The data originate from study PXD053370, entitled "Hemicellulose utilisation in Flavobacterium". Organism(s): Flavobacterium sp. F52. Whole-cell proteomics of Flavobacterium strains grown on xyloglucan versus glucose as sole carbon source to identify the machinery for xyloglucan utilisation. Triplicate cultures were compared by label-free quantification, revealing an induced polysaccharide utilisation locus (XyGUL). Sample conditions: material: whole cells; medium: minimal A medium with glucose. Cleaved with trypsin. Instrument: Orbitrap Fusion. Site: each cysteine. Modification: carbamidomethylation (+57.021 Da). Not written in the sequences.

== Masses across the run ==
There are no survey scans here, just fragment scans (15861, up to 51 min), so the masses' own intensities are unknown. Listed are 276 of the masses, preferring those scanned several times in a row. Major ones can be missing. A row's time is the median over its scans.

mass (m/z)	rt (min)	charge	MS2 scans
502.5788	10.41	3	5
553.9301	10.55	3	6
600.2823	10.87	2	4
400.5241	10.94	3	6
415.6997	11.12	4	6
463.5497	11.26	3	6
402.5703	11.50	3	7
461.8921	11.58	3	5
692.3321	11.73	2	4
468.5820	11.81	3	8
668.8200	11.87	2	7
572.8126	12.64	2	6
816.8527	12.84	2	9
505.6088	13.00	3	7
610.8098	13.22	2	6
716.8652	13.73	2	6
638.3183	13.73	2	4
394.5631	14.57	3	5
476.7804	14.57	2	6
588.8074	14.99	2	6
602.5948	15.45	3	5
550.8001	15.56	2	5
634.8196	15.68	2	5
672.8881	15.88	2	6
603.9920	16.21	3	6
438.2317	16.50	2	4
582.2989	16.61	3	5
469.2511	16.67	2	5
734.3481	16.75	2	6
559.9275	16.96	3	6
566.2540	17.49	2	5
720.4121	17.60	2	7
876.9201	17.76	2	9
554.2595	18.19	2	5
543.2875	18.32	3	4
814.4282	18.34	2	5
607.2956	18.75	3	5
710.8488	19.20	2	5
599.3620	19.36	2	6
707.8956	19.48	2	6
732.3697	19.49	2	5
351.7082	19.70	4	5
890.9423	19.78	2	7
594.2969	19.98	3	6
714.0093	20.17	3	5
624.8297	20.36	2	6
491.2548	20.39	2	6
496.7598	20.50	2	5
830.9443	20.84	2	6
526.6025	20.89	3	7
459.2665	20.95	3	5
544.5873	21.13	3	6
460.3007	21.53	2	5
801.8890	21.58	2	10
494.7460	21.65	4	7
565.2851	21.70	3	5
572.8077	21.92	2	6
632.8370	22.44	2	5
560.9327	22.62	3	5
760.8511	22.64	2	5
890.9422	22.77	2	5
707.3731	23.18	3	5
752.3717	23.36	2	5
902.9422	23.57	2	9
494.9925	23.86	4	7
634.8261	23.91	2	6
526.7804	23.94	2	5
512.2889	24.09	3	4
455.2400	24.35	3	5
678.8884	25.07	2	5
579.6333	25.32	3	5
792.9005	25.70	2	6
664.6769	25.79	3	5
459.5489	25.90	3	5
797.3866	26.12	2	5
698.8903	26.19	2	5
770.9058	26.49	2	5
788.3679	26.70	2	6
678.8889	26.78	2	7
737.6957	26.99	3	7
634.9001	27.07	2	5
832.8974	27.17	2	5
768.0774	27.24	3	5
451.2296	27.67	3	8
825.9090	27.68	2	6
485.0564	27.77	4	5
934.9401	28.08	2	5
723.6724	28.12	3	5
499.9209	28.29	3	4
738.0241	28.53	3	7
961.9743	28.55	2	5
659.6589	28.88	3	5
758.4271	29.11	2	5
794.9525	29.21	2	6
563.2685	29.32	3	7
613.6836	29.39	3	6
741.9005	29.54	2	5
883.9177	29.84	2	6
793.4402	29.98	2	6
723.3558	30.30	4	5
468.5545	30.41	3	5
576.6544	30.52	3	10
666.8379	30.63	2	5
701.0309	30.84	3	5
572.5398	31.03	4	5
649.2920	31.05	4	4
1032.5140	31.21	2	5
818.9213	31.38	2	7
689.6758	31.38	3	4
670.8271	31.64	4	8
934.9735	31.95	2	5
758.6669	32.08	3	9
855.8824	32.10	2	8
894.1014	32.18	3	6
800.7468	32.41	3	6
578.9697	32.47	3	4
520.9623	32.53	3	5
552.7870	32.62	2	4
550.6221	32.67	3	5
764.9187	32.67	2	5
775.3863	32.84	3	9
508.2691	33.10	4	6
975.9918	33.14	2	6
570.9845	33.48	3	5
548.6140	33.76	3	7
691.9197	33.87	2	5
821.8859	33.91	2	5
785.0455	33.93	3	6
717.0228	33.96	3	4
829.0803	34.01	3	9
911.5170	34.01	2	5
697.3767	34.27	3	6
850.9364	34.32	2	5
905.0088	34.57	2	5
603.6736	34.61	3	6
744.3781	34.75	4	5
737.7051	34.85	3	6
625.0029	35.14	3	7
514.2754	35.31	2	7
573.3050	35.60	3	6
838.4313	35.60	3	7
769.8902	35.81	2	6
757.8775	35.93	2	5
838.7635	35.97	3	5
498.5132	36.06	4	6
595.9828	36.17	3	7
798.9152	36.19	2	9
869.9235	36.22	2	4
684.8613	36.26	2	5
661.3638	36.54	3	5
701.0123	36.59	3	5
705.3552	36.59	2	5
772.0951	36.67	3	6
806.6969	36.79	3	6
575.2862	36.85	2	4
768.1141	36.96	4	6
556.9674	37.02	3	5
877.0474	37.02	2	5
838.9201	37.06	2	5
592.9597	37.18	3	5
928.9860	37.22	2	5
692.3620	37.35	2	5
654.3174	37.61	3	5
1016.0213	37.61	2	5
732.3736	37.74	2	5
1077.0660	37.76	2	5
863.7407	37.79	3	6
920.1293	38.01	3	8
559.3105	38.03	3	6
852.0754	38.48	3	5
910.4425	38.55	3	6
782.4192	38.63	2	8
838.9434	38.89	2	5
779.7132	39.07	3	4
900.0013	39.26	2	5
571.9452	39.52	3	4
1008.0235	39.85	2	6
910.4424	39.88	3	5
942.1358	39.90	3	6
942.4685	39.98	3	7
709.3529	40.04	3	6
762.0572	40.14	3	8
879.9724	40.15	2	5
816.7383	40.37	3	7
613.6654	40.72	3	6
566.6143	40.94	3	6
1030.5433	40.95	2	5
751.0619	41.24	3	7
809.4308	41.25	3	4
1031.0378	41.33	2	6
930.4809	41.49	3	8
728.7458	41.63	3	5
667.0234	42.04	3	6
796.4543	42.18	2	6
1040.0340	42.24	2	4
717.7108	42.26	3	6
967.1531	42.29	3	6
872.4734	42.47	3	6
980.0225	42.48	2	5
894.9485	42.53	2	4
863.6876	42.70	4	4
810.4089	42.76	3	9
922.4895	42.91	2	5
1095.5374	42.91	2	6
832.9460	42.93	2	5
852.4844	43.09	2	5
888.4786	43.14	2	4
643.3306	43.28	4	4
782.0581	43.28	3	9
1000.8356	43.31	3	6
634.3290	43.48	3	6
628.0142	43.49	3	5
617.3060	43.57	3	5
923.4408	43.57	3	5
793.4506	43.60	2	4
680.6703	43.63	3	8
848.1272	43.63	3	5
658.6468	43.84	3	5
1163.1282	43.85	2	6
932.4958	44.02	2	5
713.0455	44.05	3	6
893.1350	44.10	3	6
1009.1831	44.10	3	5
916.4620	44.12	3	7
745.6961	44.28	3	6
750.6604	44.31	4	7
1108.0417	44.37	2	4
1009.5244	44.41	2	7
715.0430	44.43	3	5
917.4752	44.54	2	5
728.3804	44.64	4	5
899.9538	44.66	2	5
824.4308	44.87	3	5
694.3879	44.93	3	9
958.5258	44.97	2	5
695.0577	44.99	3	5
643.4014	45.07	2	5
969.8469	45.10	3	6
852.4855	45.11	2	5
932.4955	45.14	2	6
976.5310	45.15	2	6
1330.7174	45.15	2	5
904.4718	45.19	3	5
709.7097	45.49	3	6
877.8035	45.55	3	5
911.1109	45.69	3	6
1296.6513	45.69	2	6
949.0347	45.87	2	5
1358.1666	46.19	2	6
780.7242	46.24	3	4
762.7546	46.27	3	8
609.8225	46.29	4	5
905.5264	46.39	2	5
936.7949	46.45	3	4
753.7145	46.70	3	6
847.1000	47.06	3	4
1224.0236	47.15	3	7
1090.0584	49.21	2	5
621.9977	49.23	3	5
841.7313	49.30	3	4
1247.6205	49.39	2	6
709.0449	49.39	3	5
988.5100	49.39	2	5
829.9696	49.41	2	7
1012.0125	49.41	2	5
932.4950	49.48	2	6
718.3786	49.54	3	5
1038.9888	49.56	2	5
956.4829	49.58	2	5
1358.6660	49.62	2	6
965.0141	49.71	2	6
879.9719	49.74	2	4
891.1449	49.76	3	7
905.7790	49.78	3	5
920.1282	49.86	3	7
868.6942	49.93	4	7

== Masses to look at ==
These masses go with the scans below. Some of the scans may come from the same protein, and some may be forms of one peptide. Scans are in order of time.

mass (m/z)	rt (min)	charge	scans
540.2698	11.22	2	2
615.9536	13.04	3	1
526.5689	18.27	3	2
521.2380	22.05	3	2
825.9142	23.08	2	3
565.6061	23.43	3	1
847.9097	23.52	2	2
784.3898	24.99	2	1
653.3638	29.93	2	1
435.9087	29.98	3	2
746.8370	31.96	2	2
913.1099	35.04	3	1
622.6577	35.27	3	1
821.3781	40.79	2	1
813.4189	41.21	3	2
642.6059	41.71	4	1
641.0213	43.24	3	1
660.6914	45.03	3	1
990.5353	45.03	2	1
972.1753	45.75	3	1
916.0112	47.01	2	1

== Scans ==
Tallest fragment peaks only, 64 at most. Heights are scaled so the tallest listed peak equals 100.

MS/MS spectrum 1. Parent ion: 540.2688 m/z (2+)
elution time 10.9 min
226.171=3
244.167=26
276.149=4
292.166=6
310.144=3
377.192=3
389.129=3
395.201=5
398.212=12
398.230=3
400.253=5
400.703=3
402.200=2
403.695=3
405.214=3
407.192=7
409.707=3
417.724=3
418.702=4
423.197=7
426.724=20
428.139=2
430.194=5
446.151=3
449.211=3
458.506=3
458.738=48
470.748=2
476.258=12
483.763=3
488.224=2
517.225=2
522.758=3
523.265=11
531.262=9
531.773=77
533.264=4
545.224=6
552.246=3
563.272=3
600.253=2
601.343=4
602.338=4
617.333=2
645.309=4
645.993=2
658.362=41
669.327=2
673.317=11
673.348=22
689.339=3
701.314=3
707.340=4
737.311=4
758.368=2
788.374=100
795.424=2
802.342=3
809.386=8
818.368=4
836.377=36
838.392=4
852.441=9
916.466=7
Candidates, best first:
* YKDGSEGVPK	confident, 99%
Assigned peaks: 244.17 y2, 292.17 b2, 389.13 int DGSE, 400.25 y4, 407.19 b3, 458.74 y9²⁺, 531.26 parent-H2O²⁺, 673.35 y7, 737.31 b7, 788.37 y8, 818.37 b8-H2O, 836.38 b8, 916.47 y9
Another precursor seems to contribute: EVGHGNLAQR (2+, m/z 540.78): 423.20 b4, 601.34 y5, 658.36 y6, 707.34 b7, 795.42 y7, 852.44 y8

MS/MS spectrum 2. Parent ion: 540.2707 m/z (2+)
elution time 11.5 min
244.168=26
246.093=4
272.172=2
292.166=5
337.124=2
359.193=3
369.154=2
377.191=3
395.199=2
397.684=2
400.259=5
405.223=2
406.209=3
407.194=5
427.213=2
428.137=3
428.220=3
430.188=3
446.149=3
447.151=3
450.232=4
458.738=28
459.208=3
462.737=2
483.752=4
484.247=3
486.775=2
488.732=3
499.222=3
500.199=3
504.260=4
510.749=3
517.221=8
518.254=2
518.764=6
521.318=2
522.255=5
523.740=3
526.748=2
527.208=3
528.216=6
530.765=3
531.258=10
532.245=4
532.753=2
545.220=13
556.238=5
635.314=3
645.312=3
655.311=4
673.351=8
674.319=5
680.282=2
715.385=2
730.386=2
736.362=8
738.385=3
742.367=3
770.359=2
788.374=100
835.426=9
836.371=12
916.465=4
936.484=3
The same precursor as scan 1. Shared peaks include that scan's b3, b8, y2, y4, y7, y8, y9 and y9²⁺.
Candidates, best first:
* YKDGSEGVPK	confident, 99%
Assigned peaks: 244.17 y2, 292.17 b2, 369.15 b7²⁺, 400.26 y4, 407.19 b3, 450.23 y9-NH3²⁺, 458.74 y9²⁺, 531.26 parent-H2O²⁺, 673.35 y7, 680.28 b6, 770.36 y8-H2O, 788.37 y8, 836.37 b8, 916.47 y9

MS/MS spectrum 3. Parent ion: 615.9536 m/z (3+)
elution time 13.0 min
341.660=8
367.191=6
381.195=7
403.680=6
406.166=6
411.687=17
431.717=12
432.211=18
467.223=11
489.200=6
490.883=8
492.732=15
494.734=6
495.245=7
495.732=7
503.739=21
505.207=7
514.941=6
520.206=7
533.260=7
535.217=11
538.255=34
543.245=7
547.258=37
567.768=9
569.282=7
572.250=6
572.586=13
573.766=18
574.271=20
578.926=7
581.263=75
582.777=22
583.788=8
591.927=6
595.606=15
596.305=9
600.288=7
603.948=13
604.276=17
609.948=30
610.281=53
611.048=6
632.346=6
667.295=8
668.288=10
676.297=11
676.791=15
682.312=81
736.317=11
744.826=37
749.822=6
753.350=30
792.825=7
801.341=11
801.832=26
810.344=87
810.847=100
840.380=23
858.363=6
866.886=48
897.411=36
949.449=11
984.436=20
Candidates, best first:
* IIMHHETSGSATNYER	confident, 99%
Assigned peaks: 341.66 y5²⁺, 381.20 b6²⁺, 406.17 int MHH, 411.69 y7-H2O²⁺, 431.72 b7²⁺, 467.22 y3, 494.73 b9-H2O²⁺, 503.74 b9²⁺, 538.26 b10-H2O²⁺, 543.25 y10²⁺, 547.26 b10²⁺, 573.77 b11-H2O²⁺, 574.27 b11-H2O²⁺ iso1, 581.26 y4, 582.78 b11²⁺, 609.95 parent-H2O³⁺, 610.28 parent-NH3³⁺, 667.30 y12-H2O²⁺, 676.30 y12²⁺, 682.31 y5, 736.32 y6-NH3, 744.83 y13²⁺, 753.35 y6, 801.34 y14-H2O²⁺, 801.83 y14-NH3²⁺, 810.34 y14²⁺, 810.85 y14²⁺ iso1, 840.38 y7, 858.36 y15-NH3²⁺, 866.89 y15²⁺, 897.41 y8, 949.45 b8, 984.44 y9

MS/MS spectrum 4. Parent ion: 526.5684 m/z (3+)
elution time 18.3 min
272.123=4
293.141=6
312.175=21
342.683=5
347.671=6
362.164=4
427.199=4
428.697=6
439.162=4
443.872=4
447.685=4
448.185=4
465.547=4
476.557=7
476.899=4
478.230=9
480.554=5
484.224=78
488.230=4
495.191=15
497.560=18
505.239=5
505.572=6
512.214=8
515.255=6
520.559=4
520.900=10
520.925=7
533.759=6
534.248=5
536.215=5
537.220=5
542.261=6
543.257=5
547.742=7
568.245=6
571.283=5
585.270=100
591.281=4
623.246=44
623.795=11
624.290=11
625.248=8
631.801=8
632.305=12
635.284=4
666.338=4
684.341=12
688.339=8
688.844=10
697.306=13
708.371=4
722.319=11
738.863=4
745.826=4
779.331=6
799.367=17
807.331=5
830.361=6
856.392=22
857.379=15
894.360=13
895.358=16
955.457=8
Candidates, best first:
* SPM(+15.99)YQVGDVTGDHR	confident, 99%
Assigned peaks: 272.12 int VGD, 293.14 y5²⁺, 312.18 y2, 427.20 y3, 428.70 y8²⁺, 439.16 int M(+15.99)YQ, 478.23 y9²⁺, 484.22 y4, 495.19 b4, 497.56 y13³⁺, 505.24 parent-CH4SO³⁺, 505.57 parent-CH4SO³⁺ iso1, 520.56 parent-H2O³⁺, 520.90 parent-NH3³⁺, 536.22 int PM(+15.99)YQ, 542.26 y10²⁺, 568.25 y5-NH3, 585.27 y5, 623.25 b5, 623.80 y11²⁺, 635.28 int PM(+15.99)YQV, 666.34 y6-H2O, 684.34 y6, 697.31 y12²⁺, 722.32 b6, 745.83 y13²⁺, 779.33 b7, 799.37 y7, 830.36 b8-CH4SO, 856.39 y8, 894.36 b8, 955.46 y9

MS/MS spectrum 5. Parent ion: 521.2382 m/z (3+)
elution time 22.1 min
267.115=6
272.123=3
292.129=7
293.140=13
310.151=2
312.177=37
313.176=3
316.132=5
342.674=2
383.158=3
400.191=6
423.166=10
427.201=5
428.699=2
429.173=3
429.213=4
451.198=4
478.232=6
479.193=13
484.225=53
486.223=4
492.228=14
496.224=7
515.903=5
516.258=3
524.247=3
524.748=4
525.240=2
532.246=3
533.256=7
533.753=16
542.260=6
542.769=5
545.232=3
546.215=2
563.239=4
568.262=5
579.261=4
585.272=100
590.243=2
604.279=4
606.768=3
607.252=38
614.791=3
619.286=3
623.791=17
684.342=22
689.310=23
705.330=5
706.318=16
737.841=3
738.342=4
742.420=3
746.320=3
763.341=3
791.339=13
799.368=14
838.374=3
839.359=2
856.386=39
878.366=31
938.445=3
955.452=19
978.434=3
Against scan 4, the neutral mass is about 15.99 Da lighter. Shared peaks include scan 4's y6, y7, y8, y8²⁺, y9, y9²⁺, y10²⁺ and y11²⁺. Moved by the same mass: that scan's b4 to 479.19, b5 to 607.25, b6 to 706.32, b7 to 763.34, b8 to 878.37.
Candidates, best first:
* SPMYQVGDVTGDHR	confident, 99%
Assigned peaks: 272.12 int VGD, 292.13 int YQ, 293.14 y5²⁺, 312.18 y2, 316.13 b3, 342.67 y6²⁺, 400.19 y7²⁺, 423.17 int MYQ, 427.20 y3, 428.70 y8²⁺, 451.20 a4, 478.23 y9²⁺, 479.19 b4, 484.23 y4, 492.23 y13³⁺, 533.26 y10-H2O²⁺, 533.75 y10-NH3²⁺, 542.26 y10²⁺, 579.26 a5, 585.27 y5, 607.25 b5, 614.79 y11-H2O²⁺, 619.29 int PMYQV, 623.79 y11²⁺, 684.34 y6, 689.31 y12²⁺, 706.32 b6, 737.84 y13²⁺, 738.34 y13²⁺ iso1, 746.32 b7-NH3, 763.34 b7, 799.37 y7, 838.37 y8-H2O, 839.36 y8-NH3, 856.39 y8, 878.37 b8, 955.45 y9

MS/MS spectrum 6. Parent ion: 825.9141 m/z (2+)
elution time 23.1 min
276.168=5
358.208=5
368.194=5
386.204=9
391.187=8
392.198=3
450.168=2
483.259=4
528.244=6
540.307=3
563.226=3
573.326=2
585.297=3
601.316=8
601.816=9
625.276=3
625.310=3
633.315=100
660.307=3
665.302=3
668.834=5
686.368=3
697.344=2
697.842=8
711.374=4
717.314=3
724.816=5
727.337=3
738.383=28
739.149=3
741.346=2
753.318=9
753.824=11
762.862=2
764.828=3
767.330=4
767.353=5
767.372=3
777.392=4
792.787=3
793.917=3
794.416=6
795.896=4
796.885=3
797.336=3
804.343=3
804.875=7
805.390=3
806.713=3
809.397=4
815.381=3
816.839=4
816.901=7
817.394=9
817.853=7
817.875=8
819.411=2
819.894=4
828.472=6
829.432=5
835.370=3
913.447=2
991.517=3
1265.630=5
Candidates, best first:
* ASVGAPPM(+15.99)SVPHIDTR	confident, 99%
Assigned peaks: 276.17 y2, 358.21 a5, 368.19 b5-H2O, 386.20 b5, 391.19 y3, 483.26 b6, 528.24 int PPM(+15.99)SV, 601.32 y11-CH4SO²⁺, 601.82 y11-CH4SO²⁺ iso1, 633.32 y11²⁺, 665.30 int PM(+15.99)SVPH, 668.83 y12²⁺, 697.34 y13²⁺, 727.34 b8, 738.38 y6, 793.92 parent-CH4SO²⁺, 816.90 parent-H2O²⁺, 817.39 parent-NH3²⁺, 913.45 b10, 1265.63 y11

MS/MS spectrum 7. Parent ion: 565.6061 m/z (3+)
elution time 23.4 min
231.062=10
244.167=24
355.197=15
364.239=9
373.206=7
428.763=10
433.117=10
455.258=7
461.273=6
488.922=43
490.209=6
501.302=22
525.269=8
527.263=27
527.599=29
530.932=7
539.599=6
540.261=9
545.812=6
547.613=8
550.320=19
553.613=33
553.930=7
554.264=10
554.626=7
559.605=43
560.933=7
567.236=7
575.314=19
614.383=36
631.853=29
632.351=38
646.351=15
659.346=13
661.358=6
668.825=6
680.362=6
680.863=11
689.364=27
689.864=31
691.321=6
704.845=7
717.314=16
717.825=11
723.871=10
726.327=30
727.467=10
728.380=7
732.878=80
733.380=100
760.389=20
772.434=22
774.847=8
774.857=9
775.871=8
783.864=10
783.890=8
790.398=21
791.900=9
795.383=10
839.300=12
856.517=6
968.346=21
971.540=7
Candidates, best first:
* DDSDYKDELLKEPK	confident, 99%
Assigned peaks: 231.06 b2, 244.17 y2, 355.20 y3-H2O, 364.24 y6²⁺, 373.21 y3, 428.76 y7²⁺, 433.12 b4, 488.92 y12³⁺, 501.30 y4, 527.26 y13³⁺, 527.60 y13³⁺ iso1, 550.32 y9²⁺, 559.61 parent-H2O³⁺, 614.38 y5, 631.85 y10²⁺, 632.35 y10²⁺ iso1, 680.36 y11-H2O²⁺, 680.86 y11-NH3²⁺, 689.36 y11²⁺, 689.86 y11²⁺ iso1, 717.31 b12-H2O²⁺, 717.83 b12-NH3²⁺, 723.87 y12-H2O²⁺, 726.33 b12²⁺, 727.47 y6, 732.88 y12²⁺, 733.38 y12²⁺ iso1, 774.86 b13²⁺, 790.40 y13²⁺, 839.30 b7, 856.52 y7, 968.35 b8, 971.54 y8

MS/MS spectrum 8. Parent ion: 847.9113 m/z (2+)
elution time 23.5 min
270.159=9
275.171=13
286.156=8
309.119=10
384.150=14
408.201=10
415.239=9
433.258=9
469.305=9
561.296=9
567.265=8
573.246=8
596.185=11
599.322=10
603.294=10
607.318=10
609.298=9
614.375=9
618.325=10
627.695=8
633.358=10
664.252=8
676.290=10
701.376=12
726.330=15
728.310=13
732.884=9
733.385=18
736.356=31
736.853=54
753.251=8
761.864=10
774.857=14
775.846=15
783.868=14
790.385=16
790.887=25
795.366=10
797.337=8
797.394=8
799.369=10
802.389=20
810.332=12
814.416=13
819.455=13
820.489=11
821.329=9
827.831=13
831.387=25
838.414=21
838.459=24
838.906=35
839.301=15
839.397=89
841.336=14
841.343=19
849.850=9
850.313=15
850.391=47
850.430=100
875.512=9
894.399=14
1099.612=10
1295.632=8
The same neutral mass as scan 7, at another charge and at about the same time. The peaks in common include that scan's b7, b12²⁺, b13²⁺, y12²⁺ and y13²⁺.
Candidates, best first:
* DDSDYKDELLKEPK	fairly confident, 90%
Assigned peaks: 596.19 b5, 726.33 b12²⁺, 732.88 y12²⁺, 774.86 b13²⁺, 790.39 y13²⁺, 790.89 y13²⁺ iso1, 838.91 parent-H2O²⁺, 839.30 b7, 839.40 parent-NH3²⁺

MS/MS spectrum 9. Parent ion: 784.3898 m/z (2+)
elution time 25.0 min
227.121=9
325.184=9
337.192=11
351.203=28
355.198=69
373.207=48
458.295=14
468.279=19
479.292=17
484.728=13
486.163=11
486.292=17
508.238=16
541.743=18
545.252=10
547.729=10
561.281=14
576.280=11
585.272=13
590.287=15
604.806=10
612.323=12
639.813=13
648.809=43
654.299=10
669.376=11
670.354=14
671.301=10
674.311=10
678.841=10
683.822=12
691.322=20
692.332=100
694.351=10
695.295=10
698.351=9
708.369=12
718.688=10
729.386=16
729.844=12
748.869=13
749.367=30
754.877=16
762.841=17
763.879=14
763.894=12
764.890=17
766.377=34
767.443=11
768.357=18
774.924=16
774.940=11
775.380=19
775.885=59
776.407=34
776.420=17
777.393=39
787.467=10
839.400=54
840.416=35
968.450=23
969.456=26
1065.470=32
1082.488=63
Candidates, best first:
* ALTAINEM(+15.99)NDKFGK	fairly confident, 90%
Assigned peaks: 351.20 y3, 479.29 y4, 674.31 b12-NH3²⁺, 683.82 y12-NH3²⁺, 692.33 y12²⁺, 708.37 y6, 748.87 y13²⁺, 775.38 parent-H2O²⁺, 775.89 parent-NH3²⁺

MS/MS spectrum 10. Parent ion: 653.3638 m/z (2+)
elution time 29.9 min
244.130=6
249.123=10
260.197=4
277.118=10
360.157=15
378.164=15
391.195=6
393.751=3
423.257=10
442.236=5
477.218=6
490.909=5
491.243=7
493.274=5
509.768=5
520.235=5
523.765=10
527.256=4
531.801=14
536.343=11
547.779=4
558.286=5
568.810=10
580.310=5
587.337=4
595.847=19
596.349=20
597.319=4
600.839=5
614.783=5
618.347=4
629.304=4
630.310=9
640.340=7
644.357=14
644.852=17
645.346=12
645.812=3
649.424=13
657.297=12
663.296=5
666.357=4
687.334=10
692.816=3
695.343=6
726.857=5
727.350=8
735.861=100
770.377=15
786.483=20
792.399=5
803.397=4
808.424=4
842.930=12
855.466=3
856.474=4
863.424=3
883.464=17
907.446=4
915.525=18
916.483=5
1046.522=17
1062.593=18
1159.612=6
Candidates, best first:
* DKFEHLLYLK	confident, 99%
Assigned peaks: 244.13 b2, 249.12 int FE-CO, 260.20 y2, 277.12 int FE, 391.20 b3, 393.75 y6²⁺, 423.26 y3, 442.24 b7²⁺, 493.27 int EHLL, 520.24 b4, 523.77 b8²⁺, 527.26 int FEHL, 531.80 y8²⁺, 536.34 y4, 580.31 b9²⁺, 587.34 y9-NH3²⁺, 595.85 y9²⁺, 596.35 y9²⁺ iso1, 629.30 a5, 644.36 parent-H2O²⁺, 644.85 parent-NH3²⁺, 649.42 y5, 657.30 b5, 770.38 b6, 786.48 y6, 855.47 a7, 856.47 a7 iso1, 883.46 b7, 915.53 y7, 1046.52 b8, 1062.59 y8, 1159.61 b9

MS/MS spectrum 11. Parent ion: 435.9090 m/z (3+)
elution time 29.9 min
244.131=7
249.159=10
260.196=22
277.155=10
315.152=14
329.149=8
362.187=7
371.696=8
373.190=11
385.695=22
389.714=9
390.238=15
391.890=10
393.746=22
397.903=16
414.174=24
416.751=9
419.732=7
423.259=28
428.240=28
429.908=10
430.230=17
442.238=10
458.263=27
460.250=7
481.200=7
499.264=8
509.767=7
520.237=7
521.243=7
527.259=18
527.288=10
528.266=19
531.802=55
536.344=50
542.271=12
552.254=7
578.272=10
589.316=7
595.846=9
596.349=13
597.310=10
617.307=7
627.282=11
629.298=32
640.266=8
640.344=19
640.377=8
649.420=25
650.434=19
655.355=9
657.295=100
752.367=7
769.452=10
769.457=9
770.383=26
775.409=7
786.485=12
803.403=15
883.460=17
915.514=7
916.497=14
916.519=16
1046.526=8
The same neutral mass as scan 10, in a different charge state and at about the same time. Recurring here: scan 10's y3, y4, y5, y6, y6²⁺, y7, y8²⁺ and y9²⁺.
Candidates, best first:
* DKFEHLLYLK	confident, 99%
Assigned peaks: 244.13 b2, 249.16 int LY-CO, 260.20 y2, 277.16 int LY, 329.15 b5²⁺, 373.19 b3-H2O, 385.70 b6²⁺, 390.24 int LLY, 393.75 y6²⁺, 414.17 int FEH, 423.26 y3, 429.91 parent-H2O³⁺, 430.23 parent-NH3³⁺, 442.24 b7²⁺, 458.26 y7²⁺, 520.24 b4, 527.26 int FEHL, 531.80 y8²⁺, 536.34 y4, 542.27 int KFEH, 595.85 y9²⁺, 596.35 y9²⁺ iso1, 629.30 a5, 640.27 b5-NH3, 649.42 y5, 657.30 b5, 752.37 b6-H2O, 769.46 y6-NH3, 770.38 b6, 786.49 y6, 883.46 b7, 915.51 y7, 1046.53 b8

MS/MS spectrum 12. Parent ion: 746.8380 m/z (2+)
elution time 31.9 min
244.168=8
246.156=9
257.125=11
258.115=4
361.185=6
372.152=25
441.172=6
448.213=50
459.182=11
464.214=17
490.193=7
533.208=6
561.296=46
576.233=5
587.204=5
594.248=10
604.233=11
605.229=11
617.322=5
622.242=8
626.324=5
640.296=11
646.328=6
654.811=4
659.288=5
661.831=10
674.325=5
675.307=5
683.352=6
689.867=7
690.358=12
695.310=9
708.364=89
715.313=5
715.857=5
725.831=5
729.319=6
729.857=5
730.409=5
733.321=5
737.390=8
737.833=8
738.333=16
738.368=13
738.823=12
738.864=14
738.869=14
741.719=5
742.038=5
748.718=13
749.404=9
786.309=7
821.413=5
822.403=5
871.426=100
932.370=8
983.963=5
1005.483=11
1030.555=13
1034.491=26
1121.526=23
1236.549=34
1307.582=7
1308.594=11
Candidates, best first:
* NAADSYYFISDAR	confident, 99%
Assigned peaks: 246.16 y2, 257.13 b3, 361.19 y3, 372.15 b4, 441.17 b5-H2O, 448.21 y4, 459.18 b5, 561.30 y5, 594.25 a6, 604.23 b6-H2O, 622.24 b6, 690.36 y6-H2O, 708.36 y6, 737.83 parent-H2O²⁺, 738.33 parent-NH3²⁺, 871.43 y7, 932.37 b8, 1034.49 y8, 1121.53 y9, 1236.55 y10, 1307.58 y11

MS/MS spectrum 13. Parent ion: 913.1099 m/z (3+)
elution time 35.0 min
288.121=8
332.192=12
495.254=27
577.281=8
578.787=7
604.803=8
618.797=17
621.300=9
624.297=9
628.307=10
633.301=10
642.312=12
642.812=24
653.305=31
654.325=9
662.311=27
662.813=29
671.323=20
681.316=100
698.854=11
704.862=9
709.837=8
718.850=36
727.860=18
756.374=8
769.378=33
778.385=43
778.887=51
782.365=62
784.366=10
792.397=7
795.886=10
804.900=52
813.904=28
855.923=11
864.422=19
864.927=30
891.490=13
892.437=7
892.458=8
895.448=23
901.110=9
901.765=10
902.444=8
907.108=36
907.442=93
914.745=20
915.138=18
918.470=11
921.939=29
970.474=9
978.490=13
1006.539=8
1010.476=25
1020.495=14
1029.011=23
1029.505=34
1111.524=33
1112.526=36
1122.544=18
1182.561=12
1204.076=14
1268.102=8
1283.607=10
Candidates, best first:
* KLTGGSFTVDM(+15.99)TSLTATDLTGEYQGK	confident, 99%
Assigned peaks: 288.12 int ATD, 332.19 y3, 495.25 y4, 577.28 b11²⁺, 618.80 b12-H2O²⁺, 624.30 y5, 633.30 y12-H2O²⁺, 642.31 y12²⁺, 662.31 b13-H2O²⁺, 662.81 b13-NH3²⁺, 671.32 b13²⁺, 681.32 y6, 698.85 y13²⁺, 718.85 b14-H2O²⁺, 727.86 b14²⁺, 769.38 b15-H2O²⁺, 778.39 b15²⁺, 778.89 b15²⁺ iso1, 782.37 y7, 804.90 b16-H2O²⁺, 813.90 b16²⁺, 855.92 b17-NH3²⁺, 864.42 b17²⁺, 864.93 b17²⁺ iso1, 891.49 b9, 895.45 y8, 907.11 parent-H2O³⁺, 907.44 parent-NH3³⁺, 921.94 b18²⁺, 978.49 b19²⁺, 1010.48 y9, 1020.50 b20-NH3²⁺, 1029.01 b20²⁺, 1029.51 b20²⁺ iso1, 1111.52 y10, 1112.53 y10 iso1, 1182.56 y11, 1283.61 y12

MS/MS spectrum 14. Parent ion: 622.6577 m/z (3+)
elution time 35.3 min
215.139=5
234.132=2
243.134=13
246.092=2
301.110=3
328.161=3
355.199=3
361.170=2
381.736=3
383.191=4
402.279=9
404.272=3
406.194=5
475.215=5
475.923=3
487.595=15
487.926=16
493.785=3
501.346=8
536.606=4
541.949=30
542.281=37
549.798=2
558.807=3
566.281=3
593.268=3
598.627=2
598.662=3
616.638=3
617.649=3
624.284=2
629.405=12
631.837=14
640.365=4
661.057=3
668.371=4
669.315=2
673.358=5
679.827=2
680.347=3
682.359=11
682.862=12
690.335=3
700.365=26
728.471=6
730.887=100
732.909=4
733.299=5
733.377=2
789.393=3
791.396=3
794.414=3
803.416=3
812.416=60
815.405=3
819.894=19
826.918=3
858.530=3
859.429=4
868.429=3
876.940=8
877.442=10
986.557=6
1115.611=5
Candidates, best first:
* LEYPTFEEEVQVVKR	confident, 99%
Assigned peaks: 215.14 a2, 243.13 b2, 402.28 y3, 406.19 b3, 475.22 int PTFE, 487.60 y12³⁺, 487.93 y12³⁺ iso1, 493.79 y8²⁺, 501.35 y4, 541.95 y13³⁺, 542.28 y13³⁺ iso1, 629.41 y5, 631.84 y10²⁺, 673.36 y11-H2O²⁺, 682.36 y11²⁺, 682.86 y11²⁺ iso1, 728.47 y6, 730.89 y12²⁺, 733.30 int PTFEEE, 803.42 y13-H2O²⁺, 812.42 y13²⁺, 868.43 y14-NH3²⁺, 876.94 y14²⁺, 877.44 y14²⁺ iso1, 986.56 y8, 1115.61 y9

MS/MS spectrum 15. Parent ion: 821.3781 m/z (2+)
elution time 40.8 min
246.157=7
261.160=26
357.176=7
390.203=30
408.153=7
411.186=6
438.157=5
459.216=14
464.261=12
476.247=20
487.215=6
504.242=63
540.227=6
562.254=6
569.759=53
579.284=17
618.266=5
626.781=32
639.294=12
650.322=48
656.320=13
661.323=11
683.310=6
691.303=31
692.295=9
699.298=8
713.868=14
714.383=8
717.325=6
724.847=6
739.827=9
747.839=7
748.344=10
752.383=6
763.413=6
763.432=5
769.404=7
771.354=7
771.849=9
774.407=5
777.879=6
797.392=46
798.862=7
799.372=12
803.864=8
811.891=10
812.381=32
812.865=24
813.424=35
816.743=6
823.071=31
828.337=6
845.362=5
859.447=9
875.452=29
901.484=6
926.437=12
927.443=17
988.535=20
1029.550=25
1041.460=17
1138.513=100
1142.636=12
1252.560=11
Candidates, best first:
* FLENPDEFADAFAR	confident, 99%
Assigned peaks: 246.16 y2, 261.16 b2, 357.18 int LEN, 390.20 b3, 464.26 y4, 476.25 a4, 487.22 b4-NH3, 504.24 b4, 562.25 y5-NH3, 569.76 y10²⁺, 579.28 y5, 618.27 y11-NH3²⁺, 626.78 y11²⁺, 650.32 y6, 691.30 y12²⁺, 699.30 b6-NH3, 747.84 y13²⁺, 748.34 y13²⁺ iso1, 797.39 y7, 812.38 parent-H2O²⁺, 812.87 parent-NH3²⁺, 828.34 b7-NH3, 845.36 b7, 926.44 y8, 1041.46 y9, 1138.51 y10, 1252.56 y11

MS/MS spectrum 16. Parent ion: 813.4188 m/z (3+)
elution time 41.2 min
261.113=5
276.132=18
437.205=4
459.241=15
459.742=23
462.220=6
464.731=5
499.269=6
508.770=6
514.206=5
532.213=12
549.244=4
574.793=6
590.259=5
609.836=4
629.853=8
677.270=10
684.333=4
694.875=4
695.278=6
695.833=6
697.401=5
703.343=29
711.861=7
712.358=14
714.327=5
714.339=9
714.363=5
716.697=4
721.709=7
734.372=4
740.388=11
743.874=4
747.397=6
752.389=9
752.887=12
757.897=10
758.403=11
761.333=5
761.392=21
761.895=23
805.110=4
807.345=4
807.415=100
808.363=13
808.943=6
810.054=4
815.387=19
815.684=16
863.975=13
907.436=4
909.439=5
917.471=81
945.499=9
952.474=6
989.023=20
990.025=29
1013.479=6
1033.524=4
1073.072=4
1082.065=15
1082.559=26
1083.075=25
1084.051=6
Candidates, best first:
* QFWSYLVQQNKVPSPDNFIK	fairly confident, 90%
Assigned peaks: 276.13 b2, 459.24 y8²⁺, 462.22 b3, 508.77 y9²⁺, 532.21 b4-NH3, 549.24 b4, 629.85 y11²⁺, 695.28 b5-NH3, 703.34 b11-NH3²⁺, 711.86 b11²⁺, 721.71 y18³⁺, 752.39 b12-H2O²⁺, 752.89 b12-NH3²⁺, 757.90 y13²⁺, 758.40 y13²⁺ iso1, 761.39 b12²⁺, 761.90 b12²⁺ iso1, 807.42 parent-H2O³⁺, 808.36 b6-NH3, 863.98 y15²⁺, 907.44 b7-NH3, 917.47 y8, 945.50 y16²⁺, 989.02 y17²⁺, 1073.07 y18-H2O²⁺, 1082.07 y18²⁺, 1082.56 y18²⁺ iso1

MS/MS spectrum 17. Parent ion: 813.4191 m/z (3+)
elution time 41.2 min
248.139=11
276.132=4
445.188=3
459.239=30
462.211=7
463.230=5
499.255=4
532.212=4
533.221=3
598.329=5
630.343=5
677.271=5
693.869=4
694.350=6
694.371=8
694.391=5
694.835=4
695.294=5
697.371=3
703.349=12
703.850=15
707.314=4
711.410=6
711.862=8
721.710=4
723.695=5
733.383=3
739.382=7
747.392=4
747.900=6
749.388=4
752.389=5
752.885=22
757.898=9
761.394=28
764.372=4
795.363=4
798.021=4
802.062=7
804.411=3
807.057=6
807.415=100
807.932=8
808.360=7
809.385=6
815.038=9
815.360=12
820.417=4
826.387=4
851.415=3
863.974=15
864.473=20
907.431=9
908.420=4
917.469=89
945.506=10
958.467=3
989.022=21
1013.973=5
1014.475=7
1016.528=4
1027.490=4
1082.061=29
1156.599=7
Same precursor as scan 16 and at about the same time. The peaks in common include that scan's y8, y8²⁺, y13²⁺, y15²⁺, y16²⁺, y17²⁺, y18²⁺ and y18³⁺.
Candidates, best first:
* QFWSYLVQQNKVPSPDNFIK	confident, 99%
Assigned peaks: 248.14 a2, 276.13 b2, 445.19 b3-NH3, 459.24 y8²⁺, 462.21 b3, 532.21 b4-NH3, 693.87 y12²⁺, 703.35 b11-NH3²⁺, 703.85 b11-NH3²⁺ iso1, 711.86 b11²⁺, 721.71 y18³⁺, 733.38 y6, 749.39 y13-NH3²⁺, 752.39 b12-H2O²⁺, 752.89 b12-NH3²⁺, 757.90 y13²⁺, 761.39 b12²⁺, 807.42 parent-H2O³⁺, 808.36 b6-NH3, 820.42 y7, 863.97 y15²⁺, 864.47 y15²⁺ iso1, 907.43 b7-NH3, 917.47 y8, 945.51 y16²⁺, 989.02 y17²⁺, 1016.53 y9, 1082.06 y18²⁺

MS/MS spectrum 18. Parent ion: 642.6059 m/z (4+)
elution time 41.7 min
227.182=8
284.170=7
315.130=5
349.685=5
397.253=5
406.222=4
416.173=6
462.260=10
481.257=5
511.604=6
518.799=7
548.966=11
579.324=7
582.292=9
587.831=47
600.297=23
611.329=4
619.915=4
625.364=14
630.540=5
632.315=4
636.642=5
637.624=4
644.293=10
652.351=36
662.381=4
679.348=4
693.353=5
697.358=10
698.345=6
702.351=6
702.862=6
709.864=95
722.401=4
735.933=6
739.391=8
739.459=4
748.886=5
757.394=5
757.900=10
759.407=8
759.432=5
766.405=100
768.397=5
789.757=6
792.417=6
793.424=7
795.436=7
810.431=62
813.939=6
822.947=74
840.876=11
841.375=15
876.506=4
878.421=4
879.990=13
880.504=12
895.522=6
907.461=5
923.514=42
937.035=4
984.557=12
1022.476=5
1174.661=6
Candidates, best first:
* ALAQDTPLIILDEPTTHLDLLHK	confident, 99%
Assigned peaks: 284.17 y2, 315.13 int AQD, 397.25 y3, 416.17 int AQDT, 548.97 y14³⁺, 587.83 y10²⁺, 600.30 b6, 625.36 y5, 652.35 y11²⁺, 709.86 y12²⁺, 757.39 y13-H2O²⁺, 766.41 y13²⁺, 792.42 b8-H2O, 810.43 b8, 813.94 y14-H2O²⁺, 822.95 y14²⁺, 895.52 a9, 923.51 b9, 984.56 y17²⁺, 1174.66 y10

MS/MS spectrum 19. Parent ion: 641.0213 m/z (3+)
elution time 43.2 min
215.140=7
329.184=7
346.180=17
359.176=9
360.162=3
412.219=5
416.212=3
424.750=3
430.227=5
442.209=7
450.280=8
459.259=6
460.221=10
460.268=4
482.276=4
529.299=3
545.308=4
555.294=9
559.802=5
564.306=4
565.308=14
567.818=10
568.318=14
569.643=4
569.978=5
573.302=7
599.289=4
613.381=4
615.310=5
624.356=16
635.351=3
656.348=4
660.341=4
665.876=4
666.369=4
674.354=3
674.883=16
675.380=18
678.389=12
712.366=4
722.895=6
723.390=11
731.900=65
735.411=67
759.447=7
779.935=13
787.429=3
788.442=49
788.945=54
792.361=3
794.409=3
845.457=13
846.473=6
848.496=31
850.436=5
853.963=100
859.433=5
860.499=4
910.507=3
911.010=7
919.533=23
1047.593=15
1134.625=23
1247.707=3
Candidates, best first:
* TLMINTLSQALGLDFKR	confident, 99%
Assigned peaks: 215.14 b2, 346.18 b3, 359.18 int MIN, 416.21 int NTLS, 424.75 y7²⁺, 430.23 int TLSQ, 450.28 y3, 459.26 b4, 460.22 int MINT, 460.27 y8²⁺, 545.31 a5, 555.29 b5-H2O, 565.31 y4, 567.82 y10²⁺, 568.32 y10²⁺ iso1, 569.64 y15³⁺, 569.98 y15³⁺ iso1, 573.30 b5, 624.36 y11²⁺, 635.35 parent-NH3³⁺, 656.35 b6-H2O, 665.88 y12-H2O²⁺, 666.37 y12-NH3²⁺, 674.35 b6, 674.88 y12²⁺, 675.38 y12²⁺ iso1, 678.39 y5, 722.90 y13-H2O²⁺, 723.39 y13-NH3²⁺, 731.90 y13²⁺, 735.41 y6, 779.94 y14-NH3²⁺, 787.43 b7, 788.44 y14²⁺, 788.95 y14²⁺ iso1, 845.46 y15-NH3²⁺, 848.50 y7, 853.96 y15²⁺, 910.51 y16²⁺, 919.53 y8, 1047.59 y9, 1134.63 y10, 1247.71 y11

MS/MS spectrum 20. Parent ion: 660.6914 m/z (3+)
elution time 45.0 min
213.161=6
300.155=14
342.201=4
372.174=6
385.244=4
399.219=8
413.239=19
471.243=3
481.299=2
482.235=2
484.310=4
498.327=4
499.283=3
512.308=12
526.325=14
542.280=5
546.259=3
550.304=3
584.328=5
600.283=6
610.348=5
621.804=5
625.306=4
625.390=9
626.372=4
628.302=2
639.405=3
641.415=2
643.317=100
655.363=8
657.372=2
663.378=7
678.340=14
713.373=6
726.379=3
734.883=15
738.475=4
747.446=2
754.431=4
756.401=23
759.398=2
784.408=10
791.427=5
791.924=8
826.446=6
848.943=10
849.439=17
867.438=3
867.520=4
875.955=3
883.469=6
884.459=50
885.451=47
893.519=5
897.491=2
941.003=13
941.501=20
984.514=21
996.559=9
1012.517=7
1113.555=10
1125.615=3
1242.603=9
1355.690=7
Candidates, best first:
* VLADIILEEVEIPFDHK	confident, 99%
Assigned peaks: 213.16 b2, 300.16 int LAD, 342.20 int DII, 372.17 int LEE, 399.22 b4, 413.24 int LADI, 471.24 int LEEV, 484.31 a5, 512.31 b5, 546.26 y4, 621.80 y10²⁺, 625.31 y5-H2O, 625.39 b6, 643.32 y5, 678.34 y11²⁺, 726.38 y12-NH3²⁺, 734.88 y12²⁺, 738.48 b7, 756.40 y6, 791.43 y13²⁺, 791.92 y13²⁺ iso1, 848.94 y14²⁺, 849.44 y14²⁺ iso1, 867.44 y7-H2O, 867.52 b8, 875.96 y15-NH3²⁺, 884.46 y15²⁺, 885.45 y7, 941.00 y16²⁺, 941.50 y16²⁺ iso1, 984.51 y8, 996.56 b9, 1113.56 y9, 1242.60 y10, 1355.69 y11

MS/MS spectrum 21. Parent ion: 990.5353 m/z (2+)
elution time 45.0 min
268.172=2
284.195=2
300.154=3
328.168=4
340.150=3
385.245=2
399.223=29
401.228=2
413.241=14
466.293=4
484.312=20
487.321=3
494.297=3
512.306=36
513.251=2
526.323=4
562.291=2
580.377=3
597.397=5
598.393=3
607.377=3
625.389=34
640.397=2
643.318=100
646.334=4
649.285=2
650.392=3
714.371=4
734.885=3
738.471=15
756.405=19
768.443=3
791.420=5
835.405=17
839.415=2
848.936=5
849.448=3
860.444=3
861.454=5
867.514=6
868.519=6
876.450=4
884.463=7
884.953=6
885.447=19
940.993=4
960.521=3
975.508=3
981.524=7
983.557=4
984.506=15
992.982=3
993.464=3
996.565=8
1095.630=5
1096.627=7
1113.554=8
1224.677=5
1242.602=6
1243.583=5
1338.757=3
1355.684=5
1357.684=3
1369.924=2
The same neutral mass as scan 20, at another charge and at about the same time. Recurring here: scan 20's y9, y10, y11, y12²⁺, y13²⁺, y14²⁺, y15²⁺ and y16²⁺.
Candidates, best first:
* VLADIILEEVEIPFDHK	confident, 99%
Assigned peaks: 284.20 b3, 300.15 int LAD, 399.22 b4, 413.24 int LADI, 484.31 a5, 494.30 b5-H2O, 512.31 b5, 597.40 a6, 607.38 b6-H2O, 625.39 b6, 643.32 y5, 734.89 y12²⁺, 738.47 b7, 756.41 y6, 791.42 y13²⁺, 848.94 y14²⁺, 867.51 b8, 868.52 b8 iso1, 884.46 y15²⁺, 885.45 y7, 940.99 y16²⁺, 981.52 parent-H2O²⁺, 984.51 y8, 996.57 b9, 1095.63 b10, 1113.55 y9, 1224.68 b11, 1242.60 y10, 1355.68 y11

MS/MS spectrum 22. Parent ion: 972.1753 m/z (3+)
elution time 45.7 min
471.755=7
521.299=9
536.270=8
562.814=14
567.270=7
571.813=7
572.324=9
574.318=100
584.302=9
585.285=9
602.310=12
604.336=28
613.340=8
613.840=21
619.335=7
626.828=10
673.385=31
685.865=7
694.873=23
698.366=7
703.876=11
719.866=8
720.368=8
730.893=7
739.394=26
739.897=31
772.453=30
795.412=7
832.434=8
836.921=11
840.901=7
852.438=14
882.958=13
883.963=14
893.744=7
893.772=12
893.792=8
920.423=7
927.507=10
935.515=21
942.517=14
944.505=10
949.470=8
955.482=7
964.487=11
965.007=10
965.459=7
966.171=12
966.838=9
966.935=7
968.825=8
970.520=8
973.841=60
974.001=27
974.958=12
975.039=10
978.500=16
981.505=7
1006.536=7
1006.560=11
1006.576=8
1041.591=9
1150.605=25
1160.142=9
Candidates, best first:
* QTSATILNIVTTYAWTGSAYVVPSATAK	fairly confident, 90%
Assigned peaks: 574.32 y6, 584.30 b6-H2O, 585.29 b6-NH3, 602.31 b6, 673.39 y7, 698.37 b7-NH3, 772.45 y8, 935.52 y9, 942.52 b9, 966.17 parent-H2O³⁺, 1006.56 y10, 1041.59 b10, 1150.61 y12

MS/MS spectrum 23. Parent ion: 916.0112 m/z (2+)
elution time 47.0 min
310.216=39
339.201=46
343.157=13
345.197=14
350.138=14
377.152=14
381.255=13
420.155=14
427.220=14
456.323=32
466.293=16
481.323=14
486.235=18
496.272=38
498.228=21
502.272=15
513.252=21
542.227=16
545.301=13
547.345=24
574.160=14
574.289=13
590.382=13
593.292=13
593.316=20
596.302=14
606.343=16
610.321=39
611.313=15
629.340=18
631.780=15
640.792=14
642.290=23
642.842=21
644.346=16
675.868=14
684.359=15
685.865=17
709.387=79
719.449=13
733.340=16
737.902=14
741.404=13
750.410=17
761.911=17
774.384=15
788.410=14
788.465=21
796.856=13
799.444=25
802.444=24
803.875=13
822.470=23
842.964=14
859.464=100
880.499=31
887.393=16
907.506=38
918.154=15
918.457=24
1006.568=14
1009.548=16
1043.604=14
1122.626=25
Candidates, best first:
* IPVADNVIEYAVTLVSK	confident, 99%
Assigned peaks: 310.22 b3, 381.26 b4, 496.27 b5, 547.35 y5, 593.29 b6-NH3, 596.30 int PVADNV, 610.32 b6, 709.39 b7, 802.44 y15-NH3²⁺, 822.47 b8, 859.46 y16²⁺, 880.50 y8, 907.51 parent-NH3²⁺, 1009.55 y9, 1122.63 y10

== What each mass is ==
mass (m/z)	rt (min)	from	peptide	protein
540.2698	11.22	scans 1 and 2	YKDGSEGVPK	katG
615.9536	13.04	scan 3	IIMHHETSGSATNYER	-
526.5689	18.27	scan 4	SPM(+15.99)YQVGDVTGDHR	-
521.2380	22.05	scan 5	SPMYQVGDVTGDHR	-
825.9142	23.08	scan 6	ASVGAPPM(+15.99)SVPHIDTR	mqo
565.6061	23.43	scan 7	DDSDYKDELLKEPK	-
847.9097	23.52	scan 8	DDSDYKDELLKEPK	-
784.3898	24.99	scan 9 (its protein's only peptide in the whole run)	ALTAINEM(+15.99)NDKFGK	Tetratricopeptide repeat protein (A0AAC9GIX3) (rests on one peptide)
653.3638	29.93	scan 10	DKFEHLLYLK	DUF4254 domain-containing protein (A0AAC9D1H2)
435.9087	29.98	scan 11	DKFEHLLYLK	DUF4254 domain-containing protein (A0AAC9D1H2)
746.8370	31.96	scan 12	NAADSYYFISDAR	-
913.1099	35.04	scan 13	KLTGGSFTVDM(+15.99)TSLTATDLTGEYQGK	-
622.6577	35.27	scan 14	LEYPTFEEEVQVVKR	ATPase RavA (A0AAC9CY01)
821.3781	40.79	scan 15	FLENPDEFADAFAR	katG
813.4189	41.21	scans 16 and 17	QFWSYLVQQNKVPSPDNFIK	mqo
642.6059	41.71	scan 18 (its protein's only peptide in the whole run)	ALAQDTPLIILDEPTTHLDLLHK	Iron complex transport system ATP-binding protein (A0ABY0M0T6) (rests on one peptide)
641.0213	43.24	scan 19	TLMINTLSQALGLDFKR	ATPase RavA (A0AAC9CY01)
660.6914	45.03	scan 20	VLADIILEEVEIPFDHK	-
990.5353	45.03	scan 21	VLADIILEEVEIPFDHK	-
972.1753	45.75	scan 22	QTSATILNIVTTYAWTGSAYVVPSATAK	Short-chain dehydrogenase/reductase SDR (A0A444W4F4)
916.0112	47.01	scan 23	IPVADNVIEYAVTLVSK	ATPase RavA (A0AAC9CY01)

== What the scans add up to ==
- Scans 1, 2 and 15: 2 peptides of Catalase-peroxidase (katG, A0AAC9D5R6, Flavobacterium anhuiense). These scans cover residues 205-214 and 414-427 of its 758 residues.
- Scans 6, 16 and 17: 2 peptides of Probable malate:quinone oxidoreductase (mqo, A0A444VU90, Flavobacterium anhuiense). These scans cover residues 95-114 and 294-309 of its 497 residues.
- Scans 14, 19 and 23: 3 peptides of ATPase RavA (ravA_2, A0AAC9CY01, Flavobacterium anhuiense). These scans cover residues 56-72, 177-191 and 219-235 of its 317 residues.